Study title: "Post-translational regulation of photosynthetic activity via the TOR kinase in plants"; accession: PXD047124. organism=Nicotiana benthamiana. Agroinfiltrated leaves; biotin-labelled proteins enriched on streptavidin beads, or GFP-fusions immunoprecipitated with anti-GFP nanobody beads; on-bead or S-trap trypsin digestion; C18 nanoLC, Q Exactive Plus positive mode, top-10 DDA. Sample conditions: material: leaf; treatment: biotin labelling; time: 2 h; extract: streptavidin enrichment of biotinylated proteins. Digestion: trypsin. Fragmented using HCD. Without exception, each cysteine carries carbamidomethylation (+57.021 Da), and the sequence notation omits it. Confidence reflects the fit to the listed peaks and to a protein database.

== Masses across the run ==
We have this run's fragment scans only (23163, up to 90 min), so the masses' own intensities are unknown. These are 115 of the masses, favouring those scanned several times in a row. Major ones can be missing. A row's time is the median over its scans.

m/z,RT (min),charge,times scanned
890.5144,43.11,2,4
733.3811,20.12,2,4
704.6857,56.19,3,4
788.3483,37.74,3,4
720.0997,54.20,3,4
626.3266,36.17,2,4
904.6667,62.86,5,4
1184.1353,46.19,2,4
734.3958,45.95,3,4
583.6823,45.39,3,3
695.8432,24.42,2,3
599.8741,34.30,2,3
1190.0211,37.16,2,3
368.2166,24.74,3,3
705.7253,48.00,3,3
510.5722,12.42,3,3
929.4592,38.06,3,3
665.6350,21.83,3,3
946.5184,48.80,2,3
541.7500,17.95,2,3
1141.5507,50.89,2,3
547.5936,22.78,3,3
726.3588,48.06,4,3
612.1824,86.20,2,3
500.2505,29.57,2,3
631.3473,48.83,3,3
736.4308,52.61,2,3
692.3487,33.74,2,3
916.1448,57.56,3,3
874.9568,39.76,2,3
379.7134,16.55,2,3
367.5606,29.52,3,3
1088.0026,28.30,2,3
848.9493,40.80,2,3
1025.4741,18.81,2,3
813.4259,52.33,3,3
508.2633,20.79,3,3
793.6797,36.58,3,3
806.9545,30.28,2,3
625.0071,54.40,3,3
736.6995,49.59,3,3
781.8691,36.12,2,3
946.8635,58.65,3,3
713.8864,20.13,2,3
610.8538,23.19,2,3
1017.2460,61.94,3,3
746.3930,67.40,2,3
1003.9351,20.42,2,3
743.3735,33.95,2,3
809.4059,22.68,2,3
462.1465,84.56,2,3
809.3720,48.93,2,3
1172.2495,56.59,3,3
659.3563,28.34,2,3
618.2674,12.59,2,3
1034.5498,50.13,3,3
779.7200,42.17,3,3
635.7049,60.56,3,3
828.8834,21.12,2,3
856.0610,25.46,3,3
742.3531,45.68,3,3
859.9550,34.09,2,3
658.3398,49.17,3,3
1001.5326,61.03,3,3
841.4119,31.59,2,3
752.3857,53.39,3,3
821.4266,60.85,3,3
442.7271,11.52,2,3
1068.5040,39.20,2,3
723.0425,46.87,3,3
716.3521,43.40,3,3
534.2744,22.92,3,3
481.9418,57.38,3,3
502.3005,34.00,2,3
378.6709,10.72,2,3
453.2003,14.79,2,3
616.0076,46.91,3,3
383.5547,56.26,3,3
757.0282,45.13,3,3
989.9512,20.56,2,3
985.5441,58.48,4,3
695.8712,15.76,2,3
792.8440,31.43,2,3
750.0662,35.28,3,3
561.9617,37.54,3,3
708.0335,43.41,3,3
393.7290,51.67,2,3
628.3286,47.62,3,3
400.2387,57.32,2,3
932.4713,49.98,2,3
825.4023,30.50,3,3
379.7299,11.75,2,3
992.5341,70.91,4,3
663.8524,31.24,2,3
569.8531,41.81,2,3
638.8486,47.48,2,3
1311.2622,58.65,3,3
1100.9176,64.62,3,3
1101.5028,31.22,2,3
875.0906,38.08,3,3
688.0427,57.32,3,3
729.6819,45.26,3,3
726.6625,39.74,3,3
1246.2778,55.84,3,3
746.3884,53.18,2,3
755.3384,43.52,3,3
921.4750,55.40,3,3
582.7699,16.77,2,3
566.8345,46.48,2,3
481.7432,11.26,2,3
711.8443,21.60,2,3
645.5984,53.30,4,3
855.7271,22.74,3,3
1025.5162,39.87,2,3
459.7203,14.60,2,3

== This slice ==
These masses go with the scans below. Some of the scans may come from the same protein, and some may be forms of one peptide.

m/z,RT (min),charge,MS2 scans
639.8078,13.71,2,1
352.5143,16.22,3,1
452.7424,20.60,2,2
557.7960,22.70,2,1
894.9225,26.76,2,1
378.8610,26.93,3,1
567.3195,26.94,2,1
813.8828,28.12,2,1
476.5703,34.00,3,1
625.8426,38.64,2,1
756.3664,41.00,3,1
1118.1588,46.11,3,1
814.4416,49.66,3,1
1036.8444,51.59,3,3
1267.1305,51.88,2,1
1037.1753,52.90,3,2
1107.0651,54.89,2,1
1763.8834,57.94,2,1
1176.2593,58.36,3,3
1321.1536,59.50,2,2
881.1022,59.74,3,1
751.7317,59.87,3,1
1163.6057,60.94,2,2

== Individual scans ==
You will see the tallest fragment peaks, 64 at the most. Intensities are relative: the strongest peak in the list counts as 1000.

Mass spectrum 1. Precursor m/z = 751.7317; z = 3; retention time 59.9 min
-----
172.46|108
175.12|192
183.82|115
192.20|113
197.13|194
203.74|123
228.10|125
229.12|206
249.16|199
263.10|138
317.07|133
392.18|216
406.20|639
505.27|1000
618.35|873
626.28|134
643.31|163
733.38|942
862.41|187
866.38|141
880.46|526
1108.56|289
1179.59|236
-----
Fragment assignments: [(505.27, "b(4)"), (733.38, "y(7)"), (618.35, "b(5)"), (406.20, "y(4)"), (880.46, "y(8)"), (1108.56, "y(10)"), (1179.59, "y(11)"), (392.18, "b(3)"), (229.12, "DL internal"), (249.16, "a(2)"), (175.12, "y(1)"), (263.10, "FD internal")]
Likeliest peptide: LYDLLLQNTADLFDLVSSGR
Estimated confidence: probable
Lower-ranked matches: none

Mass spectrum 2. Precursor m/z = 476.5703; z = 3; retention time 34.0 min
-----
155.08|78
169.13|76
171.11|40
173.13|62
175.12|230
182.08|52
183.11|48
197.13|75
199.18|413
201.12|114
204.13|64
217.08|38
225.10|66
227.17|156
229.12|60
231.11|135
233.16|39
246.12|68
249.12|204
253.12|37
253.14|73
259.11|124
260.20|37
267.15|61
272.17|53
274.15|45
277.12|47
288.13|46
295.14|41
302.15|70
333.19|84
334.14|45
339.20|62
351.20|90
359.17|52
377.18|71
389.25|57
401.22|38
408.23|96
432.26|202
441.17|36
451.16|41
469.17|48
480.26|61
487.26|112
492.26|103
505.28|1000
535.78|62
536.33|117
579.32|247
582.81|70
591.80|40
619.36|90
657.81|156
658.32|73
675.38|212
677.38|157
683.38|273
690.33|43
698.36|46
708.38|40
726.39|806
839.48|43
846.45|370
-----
Fragment assignments: [(846.45, "y(6)"), (683.38, "y(5)"), (175.12, "y(1)"), (657.81, "y(10)++"), (201.12, "a(2)"), (492.26, "y(7)++"), (333.19, "y(5)-H2O++"), (535.78, "y(8)++"), (229.12, "b(2)"), (389.25, "y(3)"), (469.17, "DESH internal")]
Likeliest peptide: LDESHYFFTLR
Estimated confidence: confident
Lower-ranked matches: none

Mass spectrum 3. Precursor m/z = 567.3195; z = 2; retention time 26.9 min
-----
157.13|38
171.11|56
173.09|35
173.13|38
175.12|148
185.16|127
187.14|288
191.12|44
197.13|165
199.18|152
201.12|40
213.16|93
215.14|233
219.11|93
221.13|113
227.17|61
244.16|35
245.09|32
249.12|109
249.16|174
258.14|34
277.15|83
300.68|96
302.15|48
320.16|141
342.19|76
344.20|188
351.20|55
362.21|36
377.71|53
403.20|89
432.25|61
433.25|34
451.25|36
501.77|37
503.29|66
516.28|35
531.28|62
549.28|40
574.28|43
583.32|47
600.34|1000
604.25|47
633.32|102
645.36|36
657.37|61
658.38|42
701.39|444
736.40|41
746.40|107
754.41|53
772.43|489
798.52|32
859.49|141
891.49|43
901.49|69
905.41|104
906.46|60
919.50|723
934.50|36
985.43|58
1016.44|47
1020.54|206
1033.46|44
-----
Fragment assignments: [(600.34, "y(6)"), (919.50, "y(9)"), (772.43, "y(8)"), (701.39, "y(7)"), (187.14, "a(2)"), (215.14, "b(2)"), (1020.54, "y(10)"), (344.20, "b(3)-H2O"), (197.13, "b(2)-H2O"), (175.12, "y(1)"), (320.16, "TFA internal"), (221.13, "TF-CO internal"), (249.12, "TF internal"), (300.68, "y(6)++"), (219.11, "FA internal"), (342.19, "y(7)-H2O++"), (901.49, "y(9)-H2O"), (503.29, "y(5)"), (432.25, "y(4)"), (171.11, "GL internal"), (351.20, "y(7)++"), (754.41, "y(8)-H2O"), (377.71, "y(8)-H2O++"), (302.15, "TFA-H2O internal"), (191.12, "FA-CO internal"), (201.12, "LS internal"), (173.13, "LS-CO internal"), (501.77, "y(10)-H2O++"), (362.21, "b(3)"), (451.25, "y(9)-H2O++"), (173.09, "AT internal"), (516.28, "b(5)-H2O"), (433.25, "b(4)"), (258.14, "GLS internal")]
Likeliest peptide: ITFATPAGLSR
Estimated confidence: confident
Lower-ranked matches: none

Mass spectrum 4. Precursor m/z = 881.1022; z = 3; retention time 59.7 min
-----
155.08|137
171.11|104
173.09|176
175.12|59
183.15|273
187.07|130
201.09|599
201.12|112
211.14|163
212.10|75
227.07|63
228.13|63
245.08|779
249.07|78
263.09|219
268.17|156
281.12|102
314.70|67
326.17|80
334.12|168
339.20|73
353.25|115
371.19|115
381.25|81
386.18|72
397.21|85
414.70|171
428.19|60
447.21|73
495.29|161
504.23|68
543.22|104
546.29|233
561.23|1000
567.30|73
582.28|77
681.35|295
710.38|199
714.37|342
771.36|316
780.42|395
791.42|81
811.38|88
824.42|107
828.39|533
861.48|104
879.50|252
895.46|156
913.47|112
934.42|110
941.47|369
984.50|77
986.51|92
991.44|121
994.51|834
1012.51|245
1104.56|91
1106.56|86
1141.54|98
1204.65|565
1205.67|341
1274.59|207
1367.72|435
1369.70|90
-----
Fragment assignments: [(561.23, "PGGSFD internal"), (994.51, "b(11)"), (245.08, "y(2)-H2O"), (1204.65, "b(13)"), (1367.72, "b(14)"), (780.42, "b(9)"), (714.37, "y(7)"), (681.35, "b(8)"), (879.50, "b(10)"), (263.09, "y(2)"), (1274.59, "y(13)"), (334.12, "y(3)"), (495.29, "b(6)"), (268.17, "GPL internal"), (371.19, "GLAE internal"), (171.11, "b(2)"), (861.48, "b(10)-H2O"), (811.38, "y(8)-H2O"), (397.21, "PLGE internal"), (326.17, "DPL internal"), (212.10, "GGP internal"), (447.21, "y(4)"), (504.23, "y(5)"), (228.13, "b(3)")]
Likeliest peptide: VAGGPLGEVVDPLYPGGSFDPLGLAED
Estimated confidence: confident
Lower-ranked matches: none

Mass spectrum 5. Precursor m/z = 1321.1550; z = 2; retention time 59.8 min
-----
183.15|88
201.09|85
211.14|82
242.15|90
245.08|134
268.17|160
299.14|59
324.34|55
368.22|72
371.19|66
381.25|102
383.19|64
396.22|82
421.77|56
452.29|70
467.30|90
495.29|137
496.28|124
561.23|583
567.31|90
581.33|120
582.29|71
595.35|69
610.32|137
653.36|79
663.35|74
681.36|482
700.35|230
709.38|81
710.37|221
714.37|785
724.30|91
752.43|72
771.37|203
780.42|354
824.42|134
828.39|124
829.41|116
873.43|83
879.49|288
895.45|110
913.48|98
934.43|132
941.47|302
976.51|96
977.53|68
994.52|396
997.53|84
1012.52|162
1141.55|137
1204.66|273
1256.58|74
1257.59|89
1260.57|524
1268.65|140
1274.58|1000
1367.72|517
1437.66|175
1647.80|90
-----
Same neutral mass as scan 4, in a different charge state and at about the same time. Recurring here: that scan's b(8), b(9), b(10), b(11), b(13), b(14), y(7) and y(13).
Fragment assignments: [(1274.58, "y(13)"), (714.37, "y(7)"), (561.23, "PGGSFD internal"), (1367.72, "b(14)"), (681.36, "b(8)"), (994.52, "b(11)"), (780.42, "b(9)"), (879.49, "b(10)"), (1204.66, "b(13)"), (1437.66, "y(14)"), (268.17, "GPL internal"), (495.29, "b(6)"), (245.08, "y(2)-H2O"), (581.33, "PLGLAE internal"), (829.41, "y(8)"), (381.25, "PLGL internal"), (976.51, "b(11)-H2O"), (242.15, "GLA internal"), (1647.80, "y(16)"), (467.30, "a(6)"), (1257.59, "y(13)-H2O isotope"), (183.15, "PL-CO internal"), (201.09, "AE internal"), (211.14, "PL internal"), (653.36, "a(8)"), (1256.58, "y(13)-H2O"), (663.35, "b(8)-H2O"), (752.43, "a(9)"), (452.29, "PLGLA internal"), (595.35, "PLGEVV internal"), (371.19, "GLAE internal"), (383.19, "DPLG internal"), (299.14, "PGGS internal")]
Likeliest peptide: VAGGPLGEVVDPLYPGGSFDPLGLAED
Estimated confidence: probable
Lower-ranked matches: none

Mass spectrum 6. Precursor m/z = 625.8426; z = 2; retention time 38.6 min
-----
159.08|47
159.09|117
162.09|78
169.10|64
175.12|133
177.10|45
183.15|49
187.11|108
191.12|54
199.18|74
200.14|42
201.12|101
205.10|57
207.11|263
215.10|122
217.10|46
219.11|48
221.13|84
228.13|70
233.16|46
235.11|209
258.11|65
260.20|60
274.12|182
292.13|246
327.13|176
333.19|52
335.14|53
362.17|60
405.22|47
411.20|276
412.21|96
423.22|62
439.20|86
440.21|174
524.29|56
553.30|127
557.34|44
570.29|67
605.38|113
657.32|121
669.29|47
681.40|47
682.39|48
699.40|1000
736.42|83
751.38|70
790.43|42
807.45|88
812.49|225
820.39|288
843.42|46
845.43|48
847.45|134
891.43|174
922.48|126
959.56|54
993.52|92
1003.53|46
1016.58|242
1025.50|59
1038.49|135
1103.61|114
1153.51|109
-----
Fragment assignments: [(699.40, "y(6)"), (411.20, "a(4)"), (207.11, "a(2)"), (292.13, "b(3)"), (1016.58, "y(9)"), (812.49, "y(7)"), (235.11, "b(2)"), (274.12, "b(3)-H2O"), (327.13, "PND internal"), (440.21, "IPND internal"), (553.30, "PNDLL internal"), (1103.61, "y(10)"), (439.20, "b(4)"), (260.20, "y(2)"), (959.56, "y(8)"), (405.22, "SGFI internal"), (217.10, "b(2)-H2O")]
Likeliest peptide: FSGFIPNDLLK
Estimated confidence: confident
Lower-ranked matches: none

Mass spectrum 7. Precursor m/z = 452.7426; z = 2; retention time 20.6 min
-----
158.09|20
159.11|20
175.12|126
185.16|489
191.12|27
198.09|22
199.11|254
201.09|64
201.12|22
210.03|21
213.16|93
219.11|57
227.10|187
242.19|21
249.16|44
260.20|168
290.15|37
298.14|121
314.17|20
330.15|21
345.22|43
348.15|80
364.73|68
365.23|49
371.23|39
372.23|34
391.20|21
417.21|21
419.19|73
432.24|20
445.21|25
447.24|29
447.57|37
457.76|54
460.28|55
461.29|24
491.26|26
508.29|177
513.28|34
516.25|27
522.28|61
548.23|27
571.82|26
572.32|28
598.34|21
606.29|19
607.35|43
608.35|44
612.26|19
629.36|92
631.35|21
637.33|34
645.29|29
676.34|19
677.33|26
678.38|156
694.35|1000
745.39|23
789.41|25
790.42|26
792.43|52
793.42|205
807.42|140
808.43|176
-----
Fragment assignments: [(199.11, "a(2)"), (227.10, "b(2)"), (260.20, "y(2)"), (678.38, "y(6)"), (807.42, "y(7)"), (298.14, "b(3)"), (348.15, "EAF internal"), (419.19, "EAFA internal"), (460.28, "y(4)"), (371.23, "y(3)-H2O"), (290.15, "AFA internal"), (645.29, "b(6)"), (516.25, "b(5)"), (790.42, "y(7)-H2O isotope"), (789.41, "y(7)-H2O"), (445.21, "b(4)"), (330.15, "EAF-H2O internal"), (242.19, "y(2)-H2O"), (417.21, "a(4)"), (314.17, "AEL internal")]
Likeliest peptide: PEAFAELK
Estimated confidence: confident
Lower-ranked matches: none

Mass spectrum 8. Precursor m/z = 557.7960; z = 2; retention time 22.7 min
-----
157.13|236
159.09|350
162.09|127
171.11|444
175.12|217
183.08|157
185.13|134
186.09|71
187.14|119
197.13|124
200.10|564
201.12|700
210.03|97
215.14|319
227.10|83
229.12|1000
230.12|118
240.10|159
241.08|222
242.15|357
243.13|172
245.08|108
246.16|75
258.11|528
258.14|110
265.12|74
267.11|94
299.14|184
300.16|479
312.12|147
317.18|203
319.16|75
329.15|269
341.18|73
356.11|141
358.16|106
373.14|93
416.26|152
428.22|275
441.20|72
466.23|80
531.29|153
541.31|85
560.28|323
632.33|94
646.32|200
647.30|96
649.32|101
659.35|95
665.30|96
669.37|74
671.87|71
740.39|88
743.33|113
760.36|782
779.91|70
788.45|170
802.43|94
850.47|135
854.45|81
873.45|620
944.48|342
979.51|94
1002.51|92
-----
Fragment assignments: [(760.36, "y(6)"), (171.11, "b(2)"), (242.15, "b(3)"), (944.48, "y(8)"), (428.22, "y(7)-H2O++"), (175.12, "y(1)"), (646.32, "y(5)"), (531.29, "y(4)"), (416.26, "y(3)"), (743.33, "y(6)-NH3")]
Likeliest peptide: GLALNDDLQR
Estimated confidence: confident
Lower-ranked matches: none

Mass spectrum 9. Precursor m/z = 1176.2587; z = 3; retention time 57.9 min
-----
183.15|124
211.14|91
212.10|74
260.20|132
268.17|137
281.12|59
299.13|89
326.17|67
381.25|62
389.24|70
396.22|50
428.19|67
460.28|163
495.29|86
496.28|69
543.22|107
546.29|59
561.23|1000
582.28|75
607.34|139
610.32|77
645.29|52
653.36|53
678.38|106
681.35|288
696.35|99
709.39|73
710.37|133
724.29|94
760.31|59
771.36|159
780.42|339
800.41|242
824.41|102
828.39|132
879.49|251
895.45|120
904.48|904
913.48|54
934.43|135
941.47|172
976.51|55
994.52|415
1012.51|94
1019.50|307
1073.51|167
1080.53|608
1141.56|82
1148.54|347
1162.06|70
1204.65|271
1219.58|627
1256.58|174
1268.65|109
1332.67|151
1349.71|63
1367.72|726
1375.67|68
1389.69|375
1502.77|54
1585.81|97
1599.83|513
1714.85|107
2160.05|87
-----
Compared with scan 5, the neutral mass is about 885.46 Da heavier. The peaks in common include that scan's b(6), b(8), b(9), b(10), b(11), b(13) and b(14). Shifted by that mass: that scan's y(7) to 1599.83 (y(15) here), y(8) to 1714.85 (y(16) here), y(13) to 2160.05 (y(21) here).
Fragment assignments: [(561.23, "PGGSFD internal"), (904.48, "y(8)"), (1367.72, "b(14)"), (1219.58, "y(11)"), (1080.53, "y(21)++"), (1599.83, "y(15)"), (994.52, "b(11)"), (1389.69, "y(13)"), (1148.54, "y(10)"), (780.42, "b(9)"), (1019.50, "y(9)"), (681.35, "b(8)"), (1204.65, "b(13)"), (879.49, "b(10)"), (800.41, "y(15)++"), (460.28, "y(4)"), (1332.67, "y(12)"), (607.34, "y(5)"), (268.17, "GPL internal"), (260.20, "y(2)"), (183.15, "PL-CO internal"), (1714.85, "y(16)"), (678.38, "y(6)"), (211.14, "PL internal"), (299.13, "PGGS internal"), (2160.05, "y(21)"), (495.29, "b(6)"), (212.10, "GGP internal"), (389.24, "y(3)"), (1162.06, "y(22)++"), (496.28, "PLGEV internal"), (326.17, "DPL internal"), (1349.71, "b(14)-H2O"), (381.25, "PLGL internal"), (976.51, "b(11)-H2O"), (1502.77, "y(14)"), (653.36, "a(8)"), (645.29, "PEAFAE internal")]
Likeliest peptide: VAGGPLGEVVDPLYPGGSFDPLGLAEDPEAFAELK
Estimated confidence: confident
Lower-ranked matches: none

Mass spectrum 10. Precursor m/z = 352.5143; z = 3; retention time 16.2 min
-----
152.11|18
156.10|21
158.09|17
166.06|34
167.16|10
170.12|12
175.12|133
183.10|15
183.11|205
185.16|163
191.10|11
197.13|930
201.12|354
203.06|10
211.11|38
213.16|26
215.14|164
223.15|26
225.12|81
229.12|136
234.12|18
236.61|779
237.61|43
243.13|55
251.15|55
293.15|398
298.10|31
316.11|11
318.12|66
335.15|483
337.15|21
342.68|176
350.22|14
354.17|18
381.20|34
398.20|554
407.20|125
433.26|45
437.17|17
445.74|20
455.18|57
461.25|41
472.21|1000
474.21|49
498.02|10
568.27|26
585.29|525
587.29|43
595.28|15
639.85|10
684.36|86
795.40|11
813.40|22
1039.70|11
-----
Fragment assignments: [(472.21, "y(3)"), (236.61, "y(3)++"), (398.20, "y(6)-H2O++"), (585.29, "y(4)"), (335.15, "y(2)"), (293.15, "y(4)++"), (201.12, "EV-CO internal"), (342.68, "y(5)++"), (215.14, "a(2)"), (185.16, "VI-CO internal"), (229.12, "EV internal"), (175.12, "y(1)"), (407.20, "y(6)++"), (684.36, "y(5)"), (225.12, "b(2)-H2O"), (318.12, "y(2)-NH3"), (455.18, "y(3)-NH3"), (251.15, "IH internal"), (243.13, "b(2)"), (211.11, "EV-H2O internal"), (298.10, "HC internal"), (568.27, "y(4)-NH3"), (223.15, "IH-CO internal"), (213.16, "VI internal"), (813.40, "y(6)"), (354.17, "b(3)-H2O"), (158.09, "y(1)-NH3"), (350.22, "VIH internal"), (795.40, "y(6)-H2O")]
Likeliest peptide: ELEVIHCR
Estimated confidence: confident
Lower-ranked matches: none

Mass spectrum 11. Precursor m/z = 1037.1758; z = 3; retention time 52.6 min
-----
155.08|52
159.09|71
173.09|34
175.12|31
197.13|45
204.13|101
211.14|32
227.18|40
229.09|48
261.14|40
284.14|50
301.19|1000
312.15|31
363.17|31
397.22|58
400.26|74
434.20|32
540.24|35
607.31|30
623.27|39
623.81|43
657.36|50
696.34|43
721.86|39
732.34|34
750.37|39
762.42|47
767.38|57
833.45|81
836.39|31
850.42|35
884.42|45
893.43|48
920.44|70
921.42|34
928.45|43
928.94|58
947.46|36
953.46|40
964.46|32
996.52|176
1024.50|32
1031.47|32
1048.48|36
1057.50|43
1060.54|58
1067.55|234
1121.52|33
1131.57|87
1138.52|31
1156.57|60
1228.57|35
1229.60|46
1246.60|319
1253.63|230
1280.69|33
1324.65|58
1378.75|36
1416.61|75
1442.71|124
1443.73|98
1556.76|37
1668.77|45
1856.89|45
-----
Fragment assignments: [(301.19, "y(3)"), (1246.60, "b(12)"), (1067.55, "y(10)"), (1253.63, "y(11)"), (996.52, "y(9)"), (1442.71, "b(14)"), (204.13, "y(2)"), (1131.57, "b(11)"), (833.45, "y(8)"), (400.26, "y(4)"), (159.09, "imm(W)"), (920.44, "b(18)-NH3++"), (1060.54, "b(10)"), (928.94, "b(18)++"), (1324.65, "y(12)"), (155.08, "b(2)"), (893.43, "b(17)++"), (762.42, "y(7)"), (884.42, "b(17)-H2O++"), (1856.89, "b(18)"), (197.13, "PV internal"), (623.81, "b(12)++"), (1057.50, "b(20)++"), (721.86, "b(14)++"), (1556.76, "b(15)"), (947.46, "b(9)"), (1048.48, "b(20)-H2O++"), (540.24, "PVNN[Deamidated]N internal"), (173.09, "AT internal"), (434.20, "ATNF internal"), (211.14, "PL internal"), (363.17, "TNF internal"), (312.15, "DPV internal"), (607.31, "b(6)-NH3")]
Likeliest peptide: GPLENLADHLADPVNN[Deamidated]NAWAYATNFVPGK
Estimated confidence: possible
Lower-ranked matches: GPLENLADHLADPVNNN[Deamidated]AWAYATNFVPGK [unlikely]; GPLENLADHLADPVN[Deamidated]NNAWAYATNFVPGK [unlikely]

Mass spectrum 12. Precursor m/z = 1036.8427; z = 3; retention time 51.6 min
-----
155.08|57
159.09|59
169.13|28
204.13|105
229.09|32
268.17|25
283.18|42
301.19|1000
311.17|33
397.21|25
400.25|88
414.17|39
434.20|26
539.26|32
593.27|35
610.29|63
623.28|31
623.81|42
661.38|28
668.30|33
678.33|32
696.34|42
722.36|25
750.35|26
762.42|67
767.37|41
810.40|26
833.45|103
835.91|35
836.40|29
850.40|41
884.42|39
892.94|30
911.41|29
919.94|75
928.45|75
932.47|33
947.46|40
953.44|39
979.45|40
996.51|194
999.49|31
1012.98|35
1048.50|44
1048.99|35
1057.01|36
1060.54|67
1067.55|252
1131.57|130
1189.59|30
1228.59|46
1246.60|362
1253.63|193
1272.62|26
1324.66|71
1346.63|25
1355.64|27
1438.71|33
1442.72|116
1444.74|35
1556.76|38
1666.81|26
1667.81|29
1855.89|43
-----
Fragment assignments: [(301.19, "y(3)"), (1246.60, "b(12)"), (1067.55, "y(10)"), (996.51, "y(9)"), (1253.63, "y(11)"), (1131.57, "b(11)"), (1442.72, "b(14)"), (204.13, "y(2)"), (833.45, "y(8)"), (400.25, "y(4)"), (928.45, "b(18)++"), (919.94, "b(18)-NH3++"), (1324.66, "y(12)"), (762.42, "y(7)"), (1060.54, "b(10)"), (610.29, "PVNNNA internal"), (159.09, "imm(W)"), (155.08, "b(2)"), (1228.59, "b(12)-H2O"), (1048.50, "b(20)-NH3++"), (1855.89, "b(18)"), (623.81, "b(12)++"), (283.18, "y(3)-H2O"), (947.46, "b(9)"), (414.17, "NNNA internal"), (884.42, "b(17)-NH3++"), (1556.76, "b(15)"), (1057.01, "b(20)++"), (835.91, "b(16)++"), (1012.98, "b(19)-NH3++"), (311.17, "PVN internal"), (1438.71, "y(13)"), (229.09, "NN internal"), (539.26, "PVNNN internal"), (892.94, "b(17)++"), (434.20, "ATNF internal"), (810.40, "b(8)"), (397.21, "b(4)"), (268.17, "b(3)")]
Likeliest peptide: GPLENLADHLADPVNNNAWAYATNFVPGK
Estimated confidence: confident
Lower-ranked matches: none

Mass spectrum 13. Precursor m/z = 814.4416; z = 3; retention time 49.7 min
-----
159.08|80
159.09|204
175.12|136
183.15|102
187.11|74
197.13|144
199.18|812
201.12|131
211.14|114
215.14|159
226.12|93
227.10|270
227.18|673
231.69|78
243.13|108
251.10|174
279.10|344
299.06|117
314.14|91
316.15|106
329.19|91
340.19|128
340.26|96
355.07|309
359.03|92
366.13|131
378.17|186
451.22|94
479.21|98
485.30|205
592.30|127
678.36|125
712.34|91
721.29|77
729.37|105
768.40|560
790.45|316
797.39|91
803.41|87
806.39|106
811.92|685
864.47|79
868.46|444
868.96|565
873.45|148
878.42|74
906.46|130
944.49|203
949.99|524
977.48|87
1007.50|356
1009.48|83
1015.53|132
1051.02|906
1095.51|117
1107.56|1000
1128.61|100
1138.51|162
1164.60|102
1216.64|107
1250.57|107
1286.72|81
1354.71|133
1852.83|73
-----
Fragment assignments: [(1107.56, "y(20)++"), (1051.02, "y(19)++"), (199.18, "a(2)"), (811.92, "y(15)++"), (227.18, "b(2)"), (868.96, "y(16)++ isotope"), (768.40, "y(14)++"), (949.99, "y(17)++"), (868.46, "y(16)++"), (1007.50, "y(18)++"), (279.10, "DY internal"), (485.30, "y(4)"), (251.10, "DY-CO internal"), (175.12, "y(1)"), (201.12, "LS internal"), (366.13, "SDY internal"), (316.15, "LSD internal"), (479.21, "LSDY internal"), (340.26, "b(3)"), (329.19, "y(3)"), (803.41, "y(15)-NH3++"), (159.08, "AS internal")]
Likeliest peptide: LILSDYISPGSLASFLYDRPGR with an M+1 precursor
Estimated confidence: probable
Lower-ranked matches: none

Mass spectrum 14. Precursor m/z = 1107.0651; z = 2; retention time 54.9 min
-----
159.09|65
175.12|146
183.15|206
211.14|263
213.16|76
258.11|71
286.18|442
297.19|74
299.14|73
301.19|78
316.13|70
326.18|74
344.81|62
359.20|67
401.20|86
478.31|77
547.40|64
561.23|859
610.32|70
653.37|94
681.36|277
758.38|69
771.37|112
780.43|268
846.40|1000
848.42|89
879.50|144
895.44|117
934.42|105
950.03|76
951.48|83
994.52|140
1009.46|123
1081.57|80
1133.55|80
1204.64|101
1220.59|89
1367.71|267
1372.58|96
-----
Compared with scan 4, this peptide measures about 428.17 Da lighter. The peaks in common include that scan's b(8), b(9), b(10), b(11) and b(14).
Fragment assignments: [(846.40, "y(9)"), (561.23, "PGGSFD internal"), (286.18, "y(3)"), (681.36, "b(8)"), (780.43, "b(9)"), (1367.71, "b(14)"), (211.14, "PL internal"), (183.15, "PL-CO internal"), (879.50, "b(10)"), (994.52, "b(11)"), (1009.46, "y(10)"), (653.37, "a(8)"), (401.20, "y(4)"), (299.14, "PGGS internal")]
Likeliest peptide: VAGGPLGEVVDPLYPGGSFDPLG
Estimated confidence: probable
Lower-ranked matches: none

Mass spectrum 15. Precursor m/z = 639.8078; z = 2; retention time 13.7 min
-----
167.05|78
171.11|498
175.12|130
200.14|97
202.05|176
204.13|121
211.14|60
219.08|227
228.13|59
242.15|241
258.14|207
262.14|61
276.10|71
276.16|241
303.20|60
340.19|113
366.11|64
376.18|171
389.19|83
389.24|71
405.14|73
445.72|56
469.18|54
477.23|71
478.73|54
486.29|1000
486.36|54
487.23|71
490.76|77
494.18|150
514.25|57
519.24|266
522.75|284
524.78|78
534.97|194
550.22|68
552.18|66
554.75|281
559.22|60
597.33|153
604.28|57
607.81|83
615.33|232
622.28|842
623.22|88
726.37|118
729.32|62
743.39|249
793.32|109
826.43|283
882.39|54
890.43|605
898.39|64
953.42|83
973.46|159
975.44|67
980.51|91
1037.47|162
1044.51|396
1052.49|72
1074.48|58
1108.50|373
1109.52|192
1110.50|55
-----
Fragment assignments: [(486.29, "y(4)"), (890.43, "y(7)"), (171.11, "b(2)"), (1044.51, "y(9)-CH4SO"), (1108.50, "y(9)"), (522.75, "y(9)-CH4SO++"), (826.43, "y(7)-CH4SO"), (554.75, "y(9)++"), (519.24, "y(8)++"), (743.39, "y(6)"), (242.15, "b(3)"), (276.16, "y(2)"), (615.33, "y(5)"), (219.08, "AM[Oxidation] internal"), (258.14, "y(2)-H2O"), (1037.47, "y(8)"), (973.46, "y(8)-CH4SO"), (597.33, "y(5)-H2O"), (726.37, "y(6)-NH3"), (340.19, "EPL internal"), (793.32, "b(7)"), (389.19, "b(4)"), (607.81, "precursor-CH4SO++"), (405.14, "M[Oxidation]QE internal"), (389.24, "y(3)"), (276.10, "M[Oxidation]Q internal"), (366.11, "AM[Oxidation]M[Oxidation] internal"), (729.32, "b(7)-CH4SO"), (211.14, "PL internal"), (604.28, "y(10)++"), (445.72, "y(7)++")]
Likeliest peptide: AVAM[Oxidation]M[Oxidation]QEPLEK
Estimated confidence: confident
Lower-ranked matches: none

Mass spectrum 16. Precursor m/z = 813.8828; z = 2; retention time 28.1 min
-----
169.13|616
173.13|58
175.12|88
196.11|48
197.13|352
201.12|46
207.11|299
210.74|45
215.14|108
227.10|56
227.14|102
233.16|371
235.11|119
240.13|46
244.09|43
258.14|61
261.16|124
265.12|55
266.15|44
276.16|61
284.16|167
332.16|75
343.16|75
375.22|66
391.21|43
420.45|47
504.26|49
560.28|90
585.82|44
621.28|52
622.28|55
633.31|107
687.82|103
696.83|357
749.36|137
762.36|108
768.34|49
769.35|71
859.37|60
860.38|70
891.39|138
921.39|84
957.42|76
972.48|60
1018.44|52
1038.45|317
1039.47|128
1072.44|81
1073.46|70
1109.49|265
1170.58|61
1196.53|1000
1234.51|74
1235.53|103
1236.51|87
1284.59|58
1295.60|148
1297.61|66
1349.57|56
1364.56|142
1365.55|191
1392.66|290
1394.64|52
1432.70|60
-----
Fragment assignments: [(1196.53, "y(10)"), (169.13, "PV-CO internal"), (696.83, "y(12)++"), (197.13, "PV internal"), (1038.45, "y(8)"), (207.11, "a(2)"), (1392.66, "y(12)"), (1109.49, "y(9)"), (284.16, "PVS internal"), (1295.60, "y(11)"), (891.39, "y(7)"), (235.11, "b(2)"), (762.36, "y(6)"), (633.31, "y(5)"), (687.82, "y(12)-H2O++"), (1235.53, "b(11)-H2O isotope"), (332.16, "b(3)"), (1234.51, "b(11)-H2O"), (769.35, "y(13)-H2O++"), (375.22, "y(3)"), (258.14, "VSA internal"), (504.26, "y(4)"), (240.13, "VSA-H2O internal"), (266.15, "PVS-H2O internal")]
Likeliest peptide: AYPVSAFEEEEEVK
Estimated confidence: probable
Lower-ranked matches: AYPVSAFEEEEVEK [unlikely]

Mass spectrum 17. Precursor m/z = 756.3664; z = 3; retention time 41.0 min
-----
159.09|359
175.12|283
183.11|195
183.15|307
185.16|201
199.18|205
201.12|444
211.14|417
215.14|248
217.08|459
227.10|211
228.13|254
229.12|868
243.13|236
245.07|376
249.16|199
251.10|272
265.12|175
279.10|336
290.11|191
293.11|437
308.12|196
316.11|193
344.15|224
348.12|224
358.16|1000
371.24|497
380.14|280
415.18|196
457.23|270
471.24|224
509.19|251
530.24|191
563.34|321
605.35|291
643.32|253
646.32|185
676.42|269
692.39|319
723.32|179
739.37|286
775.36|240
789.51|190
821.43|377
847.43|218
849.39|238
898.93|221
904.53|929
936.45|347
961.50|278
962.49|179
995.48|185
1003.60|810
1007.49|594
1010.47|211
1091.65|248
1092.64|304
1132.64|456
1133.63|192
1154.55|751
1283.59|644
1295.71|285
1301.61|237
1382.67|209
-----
Fragment assignments: [(358.16, "b(3)"), (229.12, "b(2)"), (1154.55, "y(10)"), (1283.59, "y(11)"), (1007.49, "y(9)"), (371.24, "y(3)"), (201.12, "a(2)"), (821.43, "y(7)"), (936.45, "y(8)"), (692.39, "y(6)"), (605.35, "y(5)"), (175.12, "y(1)"), (457.23, "DELV internal"), (849.39, "y(15)++"), (471.24, "b(4)"), (898.93, "y(16)++"), (1382.67, "y(12)"), (415.18, "VEDA internal"), (316.11, "EDA internal")]
Likeliest peptide: IDELVEDAVEFADESPHPVR
Estimated confidence: confident
Lower-ranked matches: none

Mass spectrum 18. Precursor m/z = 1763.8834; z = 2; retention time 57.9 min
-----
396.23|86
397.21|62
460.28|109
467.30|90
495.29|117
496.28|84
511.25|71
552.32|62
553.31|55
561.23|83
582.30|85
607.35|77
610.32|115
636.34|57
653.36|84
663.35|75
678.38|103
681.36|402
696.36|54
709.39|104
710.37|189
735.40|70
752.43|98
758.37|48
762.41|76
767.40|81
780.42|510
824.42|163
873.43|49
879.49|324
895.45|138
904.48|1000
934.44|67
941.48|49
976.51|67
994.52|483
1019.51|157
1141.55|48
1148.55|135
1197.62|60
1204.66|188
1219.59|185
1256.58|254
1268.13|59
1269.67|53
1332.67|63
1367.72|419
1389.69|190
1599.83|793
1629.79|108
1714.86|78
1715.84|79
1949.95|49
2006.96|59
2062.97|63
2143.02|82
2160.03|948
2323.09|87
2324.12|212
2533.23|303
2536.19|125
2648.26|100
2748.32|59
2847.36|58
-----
The same neutral mass as scan 9, in a different charge state and at about the same time. Recurring here: that scan's y(9), y(10), y(11), y(12), y(13), y(15), y(16) and y(21).
Fragment assignments: [(904.48, "y(8)"), (2160.03, "y(21)"), (1599.83, "y(15)"), (780.42, "b(9)"), (994.52, "b(11)"), (1367.72, "b(14)"), (681.36, "b(8)"), (879.49, "b(10)"), (2533.23, "y(24)"), (1389.69, "y(13)"), (1204.66, "b(13)"), (1219.59, "y(11)"), (1019.51, "y(9)"), (1148.55, "y(10)"), (495.29, "b(6)"), (460.28, "y(4)"), (678.38, "y(6)"), (2648.26, "y(25)"), (752.43, "a(9)"), (467.30, "a(6)"), (2323.09, "y(22)"), (653.36, "a(8)"), (561.23, "PGGSFD internal"), (2143.02, "y(21)-NH3"), (1714.86, "y(16)"), (607.35, "y(5)"), (762.41, "b(9)-H2O"), (663.35, "b(8)-H2O"), (976.51, "b(11)-H2O"), (1332.67, "y(12)"), (2062.97, "y(20)"), (397.21, "PLGE internal"), (552.32, "b(7)"), (2006.96, "b(21)-H2O")]
Likeliest peptide: VAGGPLGEVVDPLYPGGSFDPLGLAEDPEAFAELK
Estimated confidence: confident
Lower-ranked matches: none

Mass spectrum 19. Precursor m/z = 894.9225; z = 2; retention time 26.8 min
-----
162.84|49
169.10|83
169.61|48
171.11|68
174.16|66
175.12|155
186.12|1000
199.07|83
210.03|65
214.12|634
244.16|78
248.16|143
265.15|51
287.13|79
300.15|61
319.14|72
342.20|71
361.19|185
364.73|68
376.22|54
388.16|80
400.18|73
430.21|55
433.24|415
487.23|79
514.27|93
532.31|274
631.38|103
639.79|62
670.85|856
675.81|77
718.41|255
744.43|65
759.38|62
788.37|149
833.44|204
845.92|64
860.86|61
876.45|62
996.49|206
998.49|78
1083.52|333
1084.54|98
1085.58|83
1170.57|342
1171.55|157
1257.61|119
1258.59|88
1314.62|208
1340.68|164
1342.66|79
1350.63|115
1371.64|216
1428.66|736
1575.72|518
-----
Fragment assignments: [(186.12, "a(2)"), (1428.66, "y(15)"), (214.12, "b(2)"), (1575.72, "y(16)"), (433.24, "y(4)"), (1170.57, "y(11)"), (1083.52, "y(10)"), (532.31, "y(5)"), (718.41, "y(7)"), (1371.64, "y(14)"), (1314.62, "y(13)"), (996.49, "y(9)"), (833.44, "y(8)"), (361.19, "b(3)"), (788.37, "y(16)++"), (248.16, "y(2)"), (1257.61, "y(12)"), (631.38, "y(6)"), (287.13, "GQT internal"), (319.14, "FGGG internal"), (376.22, "y(3)")]
Likeliest peptide: NVFGGGSSSYDSVVGQTK
Estimated confidence: confident
Lower-ranked matches: none

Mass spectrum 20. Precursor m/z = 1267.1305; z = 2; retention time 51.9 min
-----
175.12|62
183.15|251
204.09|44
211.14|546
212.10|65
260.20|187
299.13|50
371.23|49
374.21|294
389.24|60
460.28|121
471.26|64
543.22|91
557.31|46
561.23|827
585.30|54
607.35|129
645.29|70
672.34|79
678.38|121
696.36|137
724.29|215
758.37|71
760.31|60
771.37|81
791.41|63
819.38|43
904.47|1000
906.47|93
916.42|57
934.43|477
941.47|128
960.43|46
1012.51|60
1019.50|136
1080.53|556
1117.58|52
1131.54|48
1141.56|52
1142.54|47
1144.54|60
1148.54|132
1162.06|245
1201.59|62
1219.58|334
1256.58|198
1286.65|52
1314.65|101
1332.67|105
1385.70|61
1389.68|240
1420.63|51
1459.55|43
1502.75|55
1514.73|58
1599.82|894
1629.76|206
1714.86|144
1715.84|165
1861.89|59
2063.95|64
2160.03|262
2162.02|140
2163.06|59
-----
Relative to scan 18, the neutral mass is about 993.51 Da lighter. Shared peaks include scan 18's y(9), y(10), y(11), y(12), y(13), y(15), y(16) and y(21). Shifted by that mass: scan 18's b(14) to 374.21 (b(3) here).
Fragment assignments: [(904.47, "y(8)"), (1599.82, "y(15)"), (561.23, "PGGSFD internal"), (1080.53, "y(21)++"), (211.14, "b(2)"), (934.43, "b(9)"), (1219.58, "y(11)"), (374.21, "b(3)"), (2160.03, "y(21)"), (183.15, "a(2)"), (1162.06, "y(22)++"), (1389.68, "y(13)"), (1629.76, "b(16)"), (260.20, "y(2)"), (1714.86, "y(16)"), (1019.50, "y(9)"), (1148.54, "y(10)"), (607.35, "y(5)"), (460.28, "y(4)"), (678.38, "y(6)"), (1332.67, "y(12)"), (1314.65, "b(13)"), (672.34, "b(7)"), (645.29, "PEAFAE internal"), (212.10, "PGG internal"), (471.26, "b(4)"), (791.41, "y(15)-H2O++"), (1201.59, "b(12)"), (1385.70, "b(14)"), (389.24, "y(3)"), (1861.89, "y(17)"), (1514.73, "b(15)"), (916.42, "b(9)-H2O"), (1502.75, "y(14)"), (585.30, "b(6)"), (299.13, "PGGS internal"), (371.23, "y(3)-H2O"), (557.31, "a(6)")]
Likeliest peptide: PLYPGGSFDPLGLAEDPEAFAELK
Estimated confidence: confident
Lower-ranked matches: none

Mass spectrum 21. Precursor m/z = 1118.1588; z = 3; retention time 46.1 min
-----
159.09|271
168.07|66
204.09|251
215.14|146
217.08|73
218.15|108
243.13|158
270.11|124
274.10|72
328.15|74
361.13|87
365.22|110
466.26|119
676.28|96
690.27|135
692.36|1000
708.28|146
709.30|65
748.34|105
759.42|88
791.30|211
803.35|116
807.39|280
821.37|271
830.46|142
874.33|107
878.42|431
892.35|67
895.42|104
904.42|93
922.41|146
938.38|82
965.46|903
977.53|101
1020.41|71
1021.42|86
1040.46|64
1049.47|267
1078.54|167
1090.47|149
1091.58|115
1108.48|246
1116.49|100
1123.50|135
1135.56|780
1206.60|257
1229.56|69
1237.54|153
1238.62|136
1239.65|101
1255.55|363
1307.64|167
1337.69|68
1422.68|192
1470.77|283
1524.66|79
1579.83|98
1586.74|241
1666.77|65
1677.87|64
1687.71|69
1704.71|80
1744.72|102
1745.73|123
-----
Fragment assignments: [(692.36, "y(6)"), (965.46, "y(9)"), (1135.56, "y(11)"), (878.42, "y(8)"), (1255.55, "b(12)"), (807.39, "y(7)"), (159.09, "imm(W)"), (821.37, "b(8)"), (1049.47, "y(20)++"), (1206.60, "y(12)"), (1108.48, "b(11)"), (1422.68, "y(14)"), (1078.54, "y(10)"), (1307.64, "y(13)"), (1237.54, "b(12)-H2O"), (1090.47, "b(11)-H2O"), (215.14, "LT internal"), (922.41, "b(9)"), (708.28, "b(7)"), (690.27, "b(7)-H2O"), (270.11, "PGD internal"), (1745.73, "b(17) isotope"), (466.26, "y(4)"), (803.35, "b(8)-H2O"), (365.22, "y(3)"), (218.15, "y(2)"), (1744.72, "b(17)"), (676.28, "PGDYGW internal"), (361.13, "b(4)"), (1524.66, "b(15)"), (328.15, "PET internal"), (217.08, "ES internal"), (274.10, "b(3)"), (1687.71, "b(16)"), (1040.46, "y(20)-H2O++")]
Likeliest peptide: SGESPSYLTGEFPGDYGWDTAGLSADPETFAK
Estimated confidence: confident
Lower-ranked matches: none

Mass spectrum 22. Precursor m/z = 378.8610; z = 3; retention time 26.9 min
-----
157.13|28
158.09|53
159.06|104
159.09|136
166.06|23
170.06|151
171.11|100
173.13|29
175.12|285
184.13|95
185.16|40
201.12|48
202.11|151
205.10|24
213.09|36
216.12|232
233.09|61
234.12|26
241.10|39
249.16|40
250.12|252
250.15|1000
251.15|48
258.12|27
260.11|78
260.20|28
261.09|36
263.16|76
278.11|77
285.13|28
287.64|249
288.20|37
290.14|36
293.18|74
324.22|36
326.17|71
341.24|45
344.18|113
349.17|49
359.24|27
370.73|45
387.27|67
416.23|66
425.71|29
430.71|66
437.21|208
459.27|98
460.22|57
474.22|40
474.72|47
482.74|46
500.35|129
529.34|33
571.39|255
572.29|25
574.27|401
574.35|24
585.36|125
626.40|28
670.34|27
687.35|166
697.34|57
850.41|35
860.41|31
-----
Fragment assignments: [(574.27, "y(4)"), (175.12, "y(1)"), (287.64, "y(4)++"), (437.21, "y(3)"), (687.35, "y(5)"), (344.18, "y(5)++"), (171.11, "b(2)"), (158.09, "y(1)-NH3"), (474.72, "y(7)-NH3++ isotope"), (482.74, "y(7)++"), (474.22, "y(7)-NH3++"), (290.14, "y(2)"), (850.41, "y(6)"), (425.71, "y(6)++")]
Likeliest peptide: GLNYLHFDR
Estimated confidence: confident
Lower-ranked matches: none

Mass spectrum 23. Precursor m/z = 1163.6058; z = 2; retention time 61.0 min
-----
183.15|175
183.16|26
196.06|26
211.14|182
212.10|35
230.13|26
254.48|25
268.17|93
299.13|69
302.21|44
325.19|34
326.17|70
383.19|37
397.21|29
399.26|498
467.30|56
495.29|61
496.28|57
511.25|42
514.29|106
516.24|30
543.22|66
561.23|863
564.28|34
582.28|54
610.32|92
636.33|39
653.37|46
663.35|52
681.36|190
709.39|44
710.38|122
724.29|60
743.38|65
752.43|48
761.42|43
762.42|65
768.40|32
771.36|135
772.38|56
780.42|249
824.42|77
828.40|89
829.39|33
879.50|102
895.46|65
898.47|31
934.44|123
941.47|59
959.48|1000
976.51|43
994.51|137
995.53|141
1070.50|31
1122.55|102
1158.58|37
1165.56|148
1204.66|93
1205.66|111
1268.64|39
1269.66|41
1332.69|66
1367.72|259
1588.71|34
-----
Relative to scan 14, this peptide measures about 113.08 Da heavier. Recurring here: that scan's b(8), b(9), b(10), b(11) and b(14). Shifted by that mass: that scan's y(3) to 399.26 (y(4) here), y(4) to 514.29 (y(5) here), y(9) to 959.48 (y(10) here), y(10) to 1122.55 (y(11) here).
Fragment assignments: [(959.48, "y(10)"), (561.23, "PGGSFD internal"), (399.26, "y(4)"), (1367.72, "b(14)"), (780.42, "b(9)"), (681.36, "b(8)"), (211.14, "PL internal"), (183.15, "PL-CO internal"), (994.51, "b(11)"), (1205.66, "b(13) isotope"), (514.29, "y(5)"), (1122.55, "y(11)"), (879.50, "b(10)"), (1204.66, "b(13)"), (268.17, "GPL internal"), (326.17, "DPL internal"), (299.13, "PGGS internal"), (1332.69, "y(13)"), (495.29, "b(6)"), (941.47, "y(10)-H2O"), (496.28, "y(5)-H2O"), (467.30, "a(6)"), (663.35, "b(8)-H2O"), (752.43, "a(9)"), (302.21, "y(3)"), (976.51, "b(11)-H2O"), (383.19, "DPLG internal"), (212.10, "GGP internal"), (325.19, "GGPL internal"), (397.21, "PLGE internal")]
Likeliest peptide: VAGGPLGEVVDPLYPGGSFDPLGL
Estimated confidence: probable
Lower-ranked matches: none

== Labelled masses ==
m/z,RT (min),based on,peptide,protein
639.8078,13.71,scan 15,AVAM[Oxidation]M[Oxidation]QEPLEK,UGT73A24
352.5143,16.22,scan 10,ELEVIHCR,CAB21 (or a close relative)
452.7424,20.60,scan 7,PEAFAELK,CAB21 (or a close relative)
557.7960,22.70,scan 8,GLALNDDLQR,TOM1-like protein 2 (A0A1P8SF07)
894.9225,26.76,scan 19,NVFGGGSSSYDSVVGQTK,TOM1-like protein 2 (A0A1P8SF07)
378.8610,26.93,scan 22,GLNYLHFDR,Probable LRR receptor-like serine/threonine-protein kinase At4g20940 isoform X1 (A0A1U7YQU7)
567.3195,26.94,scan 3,ITFATPAGLSR,Uncharacterized protein LOC104229222 (A0A1U7WNG3)
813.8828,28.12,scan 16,AYPVSAFEEEEEVK,a variant or close relative of Uncharacterized protein LOC104229222 (A0A1U7WNG3)
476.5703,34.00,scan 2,LDESHYFFTLR,"Senescence/dehydration-associated protein At4g35985, chloroplastic-like (A0AC58TAF8)"
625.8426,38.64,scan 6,FSGFIPNDLLK,Probable LRR receptor-like serine/threonine-protein kinase At4g20940 isoform X1 (A0A1U7YQU7)
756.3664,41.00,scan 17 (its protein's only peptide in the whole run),IDELVEDAVEFADESPHPVR,Pyruvate dehydrogenase E1 component subunit alpha (A0A1U7XVT6) (rests on one peptide)
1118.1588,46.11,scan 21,SGESPSYLTGEFPGDYGWDTAGLSADPETFAK,CAB21 (or a close relative)
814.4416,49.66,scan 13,LILSDYISPGSLASFLYDRPGR with an M+1 precursor,Probable LRR receptor-like serine/threonine-protein kinase At4g20940 isoform X1 (A0A1U7YQU7)
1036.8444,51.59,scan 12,GPLENLADHLADPVNNNAWAYATNFVPGK,CAB21 (or a close relative)
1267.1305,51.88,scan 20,PLYPGGSFDPLGLAEDPEAFAELK,CAB21 (or a close relative)
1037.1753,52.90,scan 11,GPLENLADHLADPVNN[Deamidated]NAWAYATNFVPGK (site uncertain),CAB21 (or a close relative)
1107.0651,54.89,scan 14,VAGGPLGEVVDPLYPGGSFDPLG,CAB21 (or a close relative)
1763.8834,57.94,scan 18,VAGGPLGEVVDPLYPGGSFDPLGLAEDPEAFAELK,CAB21 (or a close relative)
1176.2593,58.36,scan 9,VAGGPLGEVVDPLYPGGSFDPLGLAEDPEAFAELK,CAB21 (or a close relative)
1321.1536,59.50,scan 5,VAGGPLGEVVDPLYPGGSFDPLGLAED,CAB21 (or a close relative)
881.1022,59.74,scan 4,VAGGPLGEVVDPLYPGGSFDPLGLAED,CAB21 (or a close relative)
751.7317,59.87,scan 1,LYDLLLQNTADLFDLVSSGR,Signal recognition particle subunit SRP68 (A0A1U7WLK5)
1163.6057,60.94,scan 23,VAGGPLGEVVDPLYPGGSFDPLGL,CAB21 (or a close relative)

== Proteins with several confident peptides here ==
- Scans 3 and 16: 2 peptides of Uncharacterized protein LOC104229222 (LOC104229222, A0A1U7WNG3, Nicotiana sylvestris) or of its close relatives.
- Scans 4, 5, 7, 9, 10, 11, 12, 14, 18, 20, 21 and 23: 9 peptides of Chlorophyll a-b binding protein 21, chloroplastic (CAB21, P27493, Nicotiana tabacum). These scans cover residues 62-93, 96-103, 176-210 and 237-265 of its 265 residues. Each could also come from a close relative.
- Scans 6, 13 and 22: 3 peptides of Probable LRR receptor-like serine/threonine-protein kinase At4g20940 isoform X1 (LOC104247322, A0A1U7YQU7, Nicotiana sylvestris). These scans cover residues 327-337, 851-872 and 892-900 of its 1061 residues.
- Scans 8 and 19: 2 peptides of TOM1-like protein 2 (A0A1P8SF07, Nicotiana benthamiana). These scans cover residues 247-256 and 463-480 of its 522 residues.